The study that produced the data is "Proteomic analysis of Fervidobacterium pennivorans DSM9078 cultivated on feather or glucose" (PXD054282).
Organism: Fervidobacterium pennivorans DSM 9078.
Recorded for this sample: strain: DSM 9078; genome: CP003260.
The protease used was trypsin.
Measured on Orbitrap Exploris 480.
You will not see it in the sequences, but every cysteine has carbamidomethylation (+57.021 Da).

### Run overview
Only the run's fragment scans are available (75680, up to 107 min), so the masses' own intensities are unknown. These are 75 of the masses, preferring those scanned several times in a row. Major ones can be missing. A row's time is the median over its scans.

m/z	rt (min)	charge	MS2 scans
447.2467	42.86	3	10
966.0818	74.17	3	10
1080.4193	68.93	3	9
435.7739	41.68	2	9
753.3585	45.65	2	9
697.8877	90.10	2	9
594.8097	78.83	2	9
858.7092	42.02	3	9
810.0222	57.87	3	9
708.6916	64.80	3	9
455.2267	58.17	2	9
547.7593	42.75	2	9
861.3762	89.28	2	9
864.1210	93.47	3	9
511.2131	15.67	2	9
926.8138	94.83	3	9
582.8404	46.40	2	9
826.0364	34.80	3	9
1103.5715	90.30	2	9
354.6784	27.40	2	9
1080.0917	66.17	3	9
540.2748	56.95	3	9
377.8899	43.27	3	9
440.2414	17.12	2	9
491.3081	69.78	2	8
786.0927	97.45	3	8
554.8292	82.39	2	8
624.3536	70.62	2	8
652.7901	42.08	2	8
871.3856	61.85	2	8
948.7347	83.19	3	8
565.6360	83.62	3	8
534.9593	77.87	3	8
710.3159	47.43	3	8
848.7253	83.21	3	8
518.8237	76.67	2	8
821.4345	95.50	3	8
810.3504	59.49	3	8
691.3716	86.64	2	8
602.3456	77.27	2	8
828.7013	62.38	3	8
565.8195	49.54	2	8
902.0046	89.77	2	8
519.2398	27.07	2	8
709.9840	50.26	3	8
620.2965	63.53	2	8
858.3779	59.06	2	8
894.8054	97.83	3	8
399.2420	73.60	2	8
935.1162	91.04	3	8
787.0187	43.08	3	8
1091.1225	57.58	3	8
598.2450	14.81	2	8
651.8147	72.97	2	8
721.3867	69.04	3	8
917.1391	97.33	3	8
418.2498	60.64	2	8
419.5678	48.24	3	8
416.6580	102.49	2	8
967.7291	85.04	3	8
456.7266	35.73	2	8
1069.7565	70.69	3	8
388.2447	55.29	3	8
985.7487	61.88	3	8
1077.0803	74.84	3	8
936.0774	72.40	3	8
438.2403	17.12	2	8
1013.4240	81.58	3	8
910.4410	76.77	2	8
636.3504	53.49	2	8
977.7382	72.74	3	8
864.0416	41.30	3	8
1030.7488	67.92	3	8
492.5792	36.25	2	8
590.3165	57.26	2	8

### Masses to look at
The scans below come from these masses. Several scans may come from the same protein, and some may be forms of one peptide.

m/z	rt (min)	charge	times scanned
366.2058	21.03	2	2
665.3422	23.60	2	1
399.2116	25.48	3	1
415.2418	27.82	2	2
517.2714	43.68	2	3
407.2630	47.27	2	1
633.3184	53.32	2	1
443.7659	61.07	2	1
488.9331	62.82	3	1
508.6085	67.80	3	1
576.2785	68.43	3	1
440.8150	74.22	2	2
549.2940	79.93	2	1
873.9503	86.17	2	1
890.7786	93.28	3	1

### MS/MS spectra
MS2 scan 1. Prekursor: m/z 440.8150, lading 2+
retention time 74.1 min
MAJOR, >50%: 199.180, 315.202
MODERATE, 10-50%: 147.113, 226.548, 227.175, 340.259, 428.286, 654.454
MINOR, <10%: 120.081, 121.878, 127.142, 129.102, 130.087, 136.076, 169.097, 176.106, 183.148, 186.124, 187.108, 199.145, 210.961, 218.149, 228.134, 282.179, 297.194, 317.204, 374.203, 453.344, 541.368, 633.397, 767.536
Likeliest peptide: ILLLIPAK (high)
Protein: Diguanylate cyclase (GGDEF) domain-containing protein (Ferpe_0784, H9UBK8)
Labelled peaks: 129.102: y1-H2O | 130.087: y1-NH3 | 147.113: y1 | 169.097: int(PA) | 199.180: a2 | 218.149: y2 | 227.175: b2 | 282.179: int(IPA) | 297.194: y3-H2O | 315.202: y3 | 340.259: b3 | 428.286: y4 | 453.344: b4 | 541.368: y5 | 654.454: y6 | 767.536: y7

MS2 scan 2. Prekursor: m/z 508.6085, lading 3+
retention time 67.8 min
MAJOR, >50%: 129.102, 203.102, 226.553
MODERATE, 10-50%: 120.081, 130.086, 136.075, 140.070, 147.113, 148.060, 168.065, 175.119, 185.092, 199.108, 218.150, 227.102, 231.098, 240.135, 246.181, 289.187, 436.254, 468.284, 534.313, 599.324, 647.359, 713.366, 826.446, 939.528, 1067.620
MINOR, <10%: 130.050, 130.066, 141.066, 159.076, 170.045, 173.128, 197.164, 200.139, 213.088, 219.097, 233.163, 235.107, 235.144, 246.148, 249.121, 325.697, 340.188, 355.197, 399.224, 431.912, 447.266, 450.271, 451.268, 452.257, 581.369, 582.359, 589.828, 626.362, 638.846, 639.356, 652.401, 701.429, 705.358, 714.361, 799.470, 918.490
Likeliest peptide: TEPEKLLNYFAAK (high)
Protein: Diguanylate cyclase (GGDEF) domain-containing protein (Ferpe_0784, H9UBK8)
Labelled peaks: 120.081: Imm-F | 129.102: y1-H2O | 130.086: y1-NH3 | 136.075: Imm-Y | 147.113: y1 | 199.108: int(EP-CO) | 200.139: y2-H2O | 203.102: a2 | 213.088: b2-H2O | 218.150: y2 | 227.102: int(EP) | 231.098: b2 | 289.187: y3 | 355.197: int(PEK) | 431.912: y11+++ | 436.254: y4 | 468.284: int(PEKL) | 534.313: y9++ | 581.369: int(PEKLL) | 589.828: y10-H2O++ | 599.324: y5 | 638.846: y11-NH3++ | 647.359: y11++ | 713.366: y6 | 826.446: y7 | 939.528: y8 | 1067.620: y9

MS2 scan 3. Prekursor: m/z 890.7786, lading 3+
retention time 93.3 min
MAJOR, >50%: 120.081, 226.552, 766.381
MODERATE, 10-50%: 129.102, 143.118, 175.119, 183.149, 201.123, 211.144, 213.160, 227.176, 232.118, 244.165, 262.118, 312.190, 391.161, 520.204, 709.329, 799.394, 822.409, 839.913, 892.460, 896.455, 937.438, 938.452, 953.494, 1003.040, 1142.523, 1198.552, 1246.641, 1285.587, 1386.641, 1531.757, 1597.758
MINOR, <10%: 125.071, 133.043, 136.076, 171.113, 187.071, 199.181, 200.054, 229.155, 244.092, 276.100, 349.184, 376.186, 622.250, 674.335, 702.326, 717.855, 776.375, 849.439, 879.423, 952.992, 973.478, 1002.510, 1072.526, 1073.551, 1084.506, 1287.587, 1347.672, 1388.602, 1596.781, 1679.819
Likeliest peptide: FGGEEFVLLFPSTGEEEAKTVVER (fairly high)
Protein: Diguanylate cyclase (GGDEF) domain-containing protein (Ferpe_0784, H9UBK8)
Labelled peaks: 120.081: Imm-F | 175.119: y1 | 244.092: int(GGE) | 262.118: b3 | 376.186: int(EFV) | 391.161: b4 | 520.204: b5 | 674.335: y12++ | 717.855: y13++ | 766.381: y14++ | 839.913: y15++ | 879.423: b8 | 896.455: y16++ | 952.992: y17++ | 953.494: y17++ M+1 | 1347.672: y12 | 1531.757: y14

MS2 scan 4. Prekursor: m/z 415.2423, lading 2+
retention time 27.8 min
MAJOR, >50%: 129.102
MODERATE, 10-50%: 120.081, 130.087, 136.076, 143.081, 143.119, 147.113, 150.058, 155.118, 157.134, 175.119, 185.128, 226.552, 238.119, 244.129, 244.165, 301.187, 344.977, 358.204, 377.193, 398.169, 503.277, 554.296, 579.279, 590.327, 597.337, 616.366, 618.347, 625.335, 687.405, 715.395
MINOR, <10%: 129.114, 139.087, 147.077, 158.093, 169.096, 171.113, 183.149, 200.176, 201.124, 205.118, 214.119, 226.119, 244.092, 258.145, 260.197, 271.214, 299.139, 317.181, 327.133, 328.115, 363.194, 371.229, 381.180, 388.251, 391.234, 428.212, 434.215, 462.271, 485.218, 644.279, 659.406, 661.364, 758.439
Likeliest peptide: AAAIDQLK (high)
Protein: Signal recognition particle receptor FtsY (ftsY, H9UEZ5)
Labelled peaks: 129.102: y1-H2O | 130.087: y1-NH3 | 143.081: b2 | 147.113: y1 | 214.119: b3 | 260.197: y2 | 371.229: y3-NH3 | 388.251: y3 | 503.277: y4 | 616.366: y5 | 687.405: y6 | 758.439: y7

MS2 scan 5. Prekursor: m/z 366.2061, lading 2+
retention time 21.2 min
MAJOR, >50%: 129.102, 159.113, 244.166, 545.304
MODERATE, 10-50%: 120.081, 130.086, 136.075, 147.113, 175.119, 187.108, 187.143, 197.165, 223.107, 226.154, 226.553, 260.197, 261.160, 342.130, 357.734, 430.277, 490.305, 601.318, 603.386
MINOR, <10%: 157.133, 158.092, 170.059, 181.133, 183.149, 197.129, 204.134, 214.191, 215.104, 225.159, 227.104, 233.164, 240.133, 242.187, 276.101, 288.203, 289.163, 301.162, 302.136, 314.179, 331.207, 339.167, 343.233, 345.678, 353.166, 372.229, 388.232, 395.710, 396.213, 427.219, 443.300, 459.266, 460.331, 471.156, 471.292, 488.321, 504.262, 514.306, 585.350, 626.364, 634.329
Likeliest peptide: SVDVVGR (medium)
Protein: Diguanylate cyclase (GGDEF) domain-containing protein (Ferpe_0784, H9UBK8), if the peptide is right
Labelled peaks: 158.092: y1-NH3 | 159.113: a2 | 175.119: y1 | 187.108: b2 | 302.136: b3 | 314.179: y3-NH3 | 331.207: y3 | 430.277: y4 | 545.304: y5 | 626.364: y6-H2O

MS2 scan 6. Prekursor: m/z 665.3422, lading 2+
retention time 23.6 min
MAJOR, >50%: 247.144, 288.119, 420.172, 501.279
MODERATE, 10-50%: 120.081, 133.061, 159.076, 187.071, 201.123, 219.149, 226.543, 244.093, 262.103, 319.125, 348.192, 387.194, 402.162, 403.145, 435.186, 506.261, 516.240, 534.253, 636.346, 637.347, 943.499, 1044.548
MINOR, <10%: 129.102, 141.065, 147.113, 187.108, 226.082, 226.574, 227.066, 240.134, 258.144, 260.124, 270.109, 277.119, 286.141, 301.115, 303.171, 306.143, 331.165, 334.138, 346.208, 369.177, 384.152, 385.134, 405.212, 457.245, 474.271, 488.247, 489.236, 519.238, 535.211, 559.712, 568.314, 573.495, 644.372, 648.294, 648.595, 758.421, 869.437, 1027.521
Likeliest peptide: DAVTGQNGLQQAK (high)
Protein: Signal recognition particle receptor FtsY (ftsY, H9UEZ5)
Labelled peaks: 129.102: y1-H2O | 147.113: y1 | 159.076: a2 | 187.071: b2 | 201.123: y2-NH3 | 258.144: a3 | 286.141: b3 | 346.208: y3 | 369.177: b4-H2O | 387.194: b4 | 457.245: y4-NH3 | 474.271: y4 | 644.372: y6 | 758.421: y7 | 869.437: y8-NH3 | 943.499: y9 | 1027.521: y10-NH3 | 1044.548: y10

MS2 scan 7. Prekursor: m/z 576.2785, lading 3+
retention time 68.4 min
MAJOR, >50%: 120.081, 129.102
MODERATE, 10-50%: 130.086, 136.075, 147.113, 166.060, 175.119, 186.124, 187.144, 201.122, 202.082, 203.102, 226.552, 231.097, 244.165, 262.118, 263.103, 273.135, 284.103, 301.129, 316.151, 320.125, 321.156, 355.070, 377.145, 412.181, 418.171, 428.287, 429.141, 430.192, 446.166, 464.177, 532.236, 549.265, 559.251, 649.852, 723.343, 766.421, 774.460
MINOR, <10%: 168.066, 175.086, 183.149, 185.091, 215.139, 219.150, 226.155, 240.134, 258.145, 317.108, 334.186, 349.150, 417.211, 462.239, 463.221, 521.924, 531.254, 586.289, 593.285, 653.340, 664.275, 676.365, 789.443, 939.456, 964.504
Likeliest peptide: YHFSEVLQHYFEK (high)
Protein: Diguanylate cyclase (GGDEF) domain-containing protein (Ferpe_0784, H9UBK8)
Labelled peaks: 120.081: Imm-F | 129.102: y1-H2O | 130.086: y1-NH3 | 136.075: Imm-Y | 147.113: y1 | 258.145: y2-H2O | 273.135: a2 | 301.129: b2 | 316.151: int(SEV) | 430.192: b3-H2O | 463.221: int(FSEV) | 521.924: y12+++ | 586.289: y4 | 664.275: b5 | 723.343: y5 | 964.504: y7

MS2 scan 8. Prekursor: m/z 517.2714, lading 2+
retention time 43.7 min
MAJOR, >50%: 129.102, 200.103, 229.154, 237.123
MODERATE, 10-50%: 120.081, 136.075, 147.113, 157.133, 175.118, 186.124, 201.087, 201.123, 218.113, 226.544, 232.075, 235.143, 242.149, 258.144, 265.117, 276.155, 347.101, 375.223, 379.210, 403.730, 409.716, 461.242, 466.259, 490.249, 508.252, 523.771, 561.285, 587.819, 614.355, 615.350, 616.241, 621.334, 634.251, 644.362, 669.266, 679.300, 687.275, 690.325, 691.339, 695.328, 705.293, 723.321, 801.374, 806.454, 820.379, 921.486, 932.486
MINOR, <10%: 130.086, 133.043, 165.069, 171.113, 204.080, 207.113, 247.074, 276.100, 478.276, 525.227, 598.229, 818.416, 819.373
Likeliest peptide: no peptide assigned
Some peaks fit a peptide that may have been co-isolated: KIEVSGLEEADVEK [z=3] - 147.113: y1 | 276.155: y2 | 375.223: y3 | 490.249: y4 | 561.285: y5 | 614.355: b6 | 819.373: y7

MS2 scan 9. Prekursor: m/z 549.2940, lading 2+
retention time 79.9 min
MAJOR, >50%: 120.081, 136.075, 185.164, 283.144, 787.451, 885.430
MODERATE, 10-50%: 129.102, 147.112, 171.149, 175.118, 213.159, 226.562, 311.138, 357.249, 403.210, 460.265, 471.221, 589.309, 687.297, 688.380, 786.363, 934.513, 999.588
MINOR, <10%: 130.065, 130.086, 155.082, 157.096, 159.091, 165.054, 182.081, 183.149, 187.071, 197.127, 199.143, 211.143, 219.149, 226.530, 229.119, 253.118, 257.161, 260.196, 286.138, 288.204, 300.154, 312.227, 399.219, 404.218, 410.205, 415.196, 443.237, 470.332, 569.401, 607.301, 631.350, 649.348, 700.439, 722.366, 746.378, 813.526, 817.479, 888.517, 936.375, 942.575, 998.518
Likeliest peptide: YFVVEWVR (high)
Protein: Acetyltransferase (Ferpe_1240, H9UCT5)
Labelled peaks: 120.081: Imm-F | 136.075: Imm-Y | 159.091: Imm-W | 171.149: int(VV-CO) | 175.118: y1 | 199.143: int(VV) | 229.119: int(VE) | 257.161: y2-NH3 | 283.144: a2 | 311.138: b2 | 410.205: b3 | 415.196: int(VEW) | 443.237: y3-NH3 | 460.265: y3 | 589.309: y4 | 688.380: y5 | 787.451: y6 | 934.513: y7

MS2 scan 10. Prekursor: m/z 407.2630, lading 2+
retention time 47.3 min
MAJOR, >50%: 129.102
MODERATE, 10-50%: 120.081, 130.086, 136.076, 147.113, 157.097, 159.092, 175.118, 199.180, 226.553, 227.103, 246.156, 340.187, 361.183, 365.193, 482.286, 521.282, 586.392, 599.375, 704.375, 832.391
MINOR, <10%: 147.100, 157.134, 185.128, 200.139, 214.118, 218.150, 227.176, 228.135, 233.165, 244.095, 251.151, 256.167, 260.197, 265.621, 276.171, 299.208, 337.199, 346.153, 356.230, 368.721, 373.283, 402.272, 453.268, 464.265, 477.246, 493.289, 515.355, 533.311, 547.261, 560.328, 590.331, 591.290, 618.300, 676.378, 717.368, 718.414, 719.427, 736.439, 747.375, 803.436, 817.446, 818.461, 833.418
Likeliest peptide: GGIAIAIAK (fairly high)
Protein: Signal recognition particle receptor FtsY (ftsY, H9UEZ5)
Labelled peaks: 129.102: y1-H2O | 130.086: y1-NH3 | 147.113: y1 | 200.139: a3 | 218.150: y2 | 228.135: b3 | 402.272: y4 | 515.355: y5 | 586.392: y6

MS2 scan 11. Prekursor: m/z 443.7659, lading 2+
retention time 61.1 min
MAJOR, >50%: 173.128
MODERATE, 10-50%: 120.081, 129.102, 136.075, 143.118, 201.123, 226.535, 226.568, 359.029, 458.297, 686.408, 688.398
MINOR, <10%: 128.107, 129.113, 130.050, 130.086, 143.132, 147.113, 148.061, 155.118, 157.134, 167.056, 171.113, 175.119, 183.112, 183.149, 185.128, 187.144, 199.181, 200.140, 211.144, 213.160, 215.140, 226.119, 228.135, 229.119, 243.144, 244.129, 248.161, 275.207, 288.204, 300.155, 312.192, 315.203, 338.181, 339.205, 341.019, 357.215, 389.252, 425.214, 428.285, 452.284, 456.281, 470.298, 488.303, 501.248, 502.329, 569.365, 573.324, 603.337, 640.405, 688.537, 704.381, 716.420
Likeliest peptide: SLIDPLTK (fairly high)
Protein: Diguanylate cyclase (GGDEF) domain-containing protein (Ferpe_0784, H9UBK8)
Labelled peaks: 129.102: y1-H2O | 130.086: y1-NH3 | 147.113: y1 | 173.128: a2 | 183.112: b2-H2O | 201.123: b2 | 248.161: y2 | 312.192: int(PLT) | 458.297: y4 | 573.324: y5 | 686.408: y6

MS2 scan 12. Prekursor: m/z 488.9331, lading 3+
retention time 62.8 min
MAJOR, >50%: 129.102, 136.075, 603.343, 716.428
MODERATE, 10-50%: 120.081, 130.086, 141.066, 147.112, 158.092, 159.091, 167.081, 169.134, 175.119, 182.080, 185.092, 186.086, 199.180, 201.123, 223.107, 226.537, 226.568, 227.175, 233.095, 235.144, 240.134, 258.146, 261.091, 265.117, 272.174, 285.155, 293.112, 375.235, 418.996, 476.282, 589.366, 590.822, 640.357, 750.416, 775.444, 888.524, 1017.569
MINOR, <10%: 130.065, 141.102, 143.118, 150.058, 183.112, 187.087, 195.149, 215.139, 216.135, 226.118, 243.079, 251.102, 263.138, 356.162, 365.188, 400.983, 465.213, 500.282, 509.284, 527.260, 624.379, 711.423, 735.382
Likeliest peptide: NAVYELWLSNKK (high)
Protein: Diguanylate cyclase (GGDEF) domain-containing protein (Ferpe_0784, H9UBK8)
Labelled peaks: 129.102: y1-H2O | 130.086: y1-NH3 | 136.075: Imm-Y | 147.112: y1 | 158.092: a2 | 159.091: Imm-W | 186.086: b2 | 285.155: b3 | 476.282: y4 | 500.282: y8-H2O++ | 509.284: y8++ | 589.366: y5 | 590.822: y9++ | 640.357: y10++ | 775.444: y6 | 888.524: y7 | 1017.569: y8

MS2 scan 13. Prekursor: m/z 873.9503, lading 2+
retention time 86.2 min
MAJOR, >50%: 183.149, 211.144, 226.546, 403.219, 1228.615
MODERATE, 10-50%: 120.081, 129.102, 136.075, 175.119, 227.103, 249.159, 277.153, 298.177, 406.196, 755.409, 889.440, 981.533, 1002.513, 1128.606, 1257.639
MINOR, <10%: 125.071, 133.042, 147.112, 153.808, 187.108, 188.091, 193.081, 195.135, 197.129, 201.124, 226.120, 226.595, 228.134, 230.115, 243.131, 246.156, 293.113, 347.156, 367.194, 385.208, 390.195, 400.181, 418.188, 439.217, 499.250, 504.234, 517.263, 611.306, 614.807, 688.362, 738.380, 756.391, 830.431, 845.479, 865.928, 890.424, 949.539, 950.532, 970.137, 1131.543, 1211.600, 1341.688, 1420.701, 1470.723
Likeliest peptide: LYELPELNSALEEAR (high)
Protein: Acetyltransferase (Ferpe_1240, H9UCT5)
Labelled peaks: 136.075: Imm-Y | 175.119: y1 | 246.156: y2 | 249.159: a2 | 277.153: b2 | 406.196: b3 | 504.234: y4 | 614.807: y11++ | 688.362: y6 | 889.440: y8 | 1002.513: y9 | 1131.543: y10 | 1211.600: y11-NH3 | 1228.615: y11 | 1341.688: y12 | 1470.723: y13

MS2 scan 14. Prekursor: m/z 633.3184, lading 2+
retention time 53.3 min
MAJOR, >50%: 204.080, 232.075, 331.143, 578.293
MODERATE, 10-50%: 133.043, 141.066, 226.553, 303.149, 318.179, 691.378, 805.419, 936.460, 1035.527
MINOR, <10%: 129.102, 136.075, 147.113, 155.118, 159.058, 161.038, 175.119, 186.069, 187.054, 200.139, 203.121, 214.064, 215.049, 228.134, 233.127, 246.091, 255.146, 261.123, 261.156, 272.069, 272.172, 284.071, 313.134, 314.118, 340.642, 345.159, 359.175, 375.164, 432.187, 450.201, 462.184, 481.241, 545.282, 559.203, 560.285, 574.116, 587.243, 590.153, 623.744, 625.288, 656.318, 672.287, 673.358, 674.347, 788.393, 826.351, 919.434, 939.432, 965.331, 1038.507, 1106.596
Likeliest peptide: QVVLGACDTFR (fairly high)
Protein: Signal recognition particle receptor FtsY (ftsY, H9UEZ5)
Labelled peaks: 133.043: Imm-C(cam) | 175.119: y1 | 200.139: a2 | 228.134: b2 | 340.642: y5-H2O++ | 560.285: y10-H2O++ | 826.351: y7 | 939.432: y8 | 1038.507: y9
Probably co-isolated: CAVMNLPYGGGK [z=2] - 147.113: y1 | 232.075: b2 | 261.156: y3 | 318.179: y4 | 331.143: b3 | 462.184: b4 | 481.241: y5 | 578.293: y6 | 691.378: y7 | 805.419: y8 | 936.460: y9 | 1035.527: y10

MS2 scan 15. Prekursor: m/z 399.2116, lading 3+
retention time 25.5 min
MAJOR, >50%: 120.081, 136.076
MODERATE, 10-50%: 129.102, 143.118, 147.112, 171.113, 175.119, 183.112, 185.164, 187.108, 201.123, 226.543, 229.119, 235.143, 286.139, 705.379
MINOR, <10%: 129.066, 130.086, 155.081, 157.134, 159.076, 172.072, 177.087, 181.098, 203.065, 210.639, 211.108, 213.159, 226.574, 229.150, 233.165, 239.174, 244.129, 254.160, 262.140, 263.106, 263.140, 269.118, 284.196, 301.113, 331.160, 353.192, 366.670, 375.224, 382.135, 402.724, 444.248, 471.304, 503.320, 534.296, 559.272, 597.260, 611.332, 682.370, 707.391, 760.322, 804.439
Likeliest peptide: EVYVSDKIDK (high)
Protein: Diguanylate cyclase (GGDEF) domain-containing protein (Ferpe_0784, H9UBK8)
Labelled peaks: 129.102: y1-H2O | 130.086: y1-NH3 | 136.076: Imm-Y | 147.112: y1 | 201.123: a2 | 211.108: b2-H2O | 229.119: b2 | 244.129: y2-H2O | 262.140: y2 | 331.160: int(SDK) | 353.192: y6++ | 375.224: y3 | 402.724: y7++ | 444.248: int(SDKI) | 503.320: y4 | 705.379: y6 | 804.439: y7

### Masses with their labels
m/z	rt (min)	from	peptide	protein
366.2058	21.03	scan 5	SVDVVGR (uncertain)	Diguanylate cyclase (GGDEF) domain-containing protein (H9UBK8), if the peptide is right
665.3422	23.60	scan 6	DAVTGQNGLQQAK	ftsY
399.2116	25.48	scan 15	EVYVSDKIDK	Diguanylate cyclase (GGDEF) domain-containing protein (H9UBK8)
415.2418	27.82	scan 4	AAAIDQLK	ftsY
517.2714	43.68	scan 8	unknown	-
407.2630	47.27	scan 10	GGIAIAIAK	ftsY
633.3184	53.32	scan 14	QVVLGACDTFR	ftsY
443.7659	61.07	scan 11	SLIDPLTK	Diguanylate cyclase (GGDEF) domain-containing protein (H9UBK8)
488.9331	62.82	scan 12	NAVYELWLSNKK	Diguanylate cyclase (GGDEF) domain-containing protein (H9UBK8)
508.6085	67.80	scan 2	TEPEKLLNYFAAK	Diguanylate cyclase (GGDEF) domain-containing protein (H9UBK8)
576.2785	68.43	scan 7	YHFSEVLQHYFEK	Diguanylate cyclase (GGDEF) domain-containing protein (H9UBK8)
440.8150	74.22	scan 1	ILLLIPAK	Diguanylate cyclase (GGDEF) domain-containing protein (H9UBK8)
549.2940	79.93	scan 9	YFVVEWVR	Acetyltransferase (H9UCT5)
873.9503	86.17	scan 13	LYELPELNSALEEAR	Acetyltransferase (H9UCT5)
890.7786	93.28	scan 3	FGGEEFVLLFPSTGEEEAKTVVER	Diguanylate cyclase (GGDEF) domain-containing protein (H9UBK8)

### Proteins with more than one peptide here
- Scans 1, 2, 3, 7, 11, 12 and 15: 7 peptides of Diguanylate cyclase (GGDEF) domain-containing protein (Ferpe_0784, H9UBK8). These scans cover residues 1034-1054, 1092-1113, 1148-1155, 1160-1172 and 1226-1249 of its 1316 residues. Scan 5 may belong here too.
- Scans 4, 6, 10 and 14: 4 peptides of Signal recognition particle receptor FtsY (ftsY, H9UEZ5). These scans cover residues 123-141, 220-232 and 254-262 of its 306 residues.
- Scans 9 and 13: 2 peptides of Acetyltransferase (Ferpe_1240, H9UCT5). These scans cover residues 8-22 and 37-44 of its 160 residues.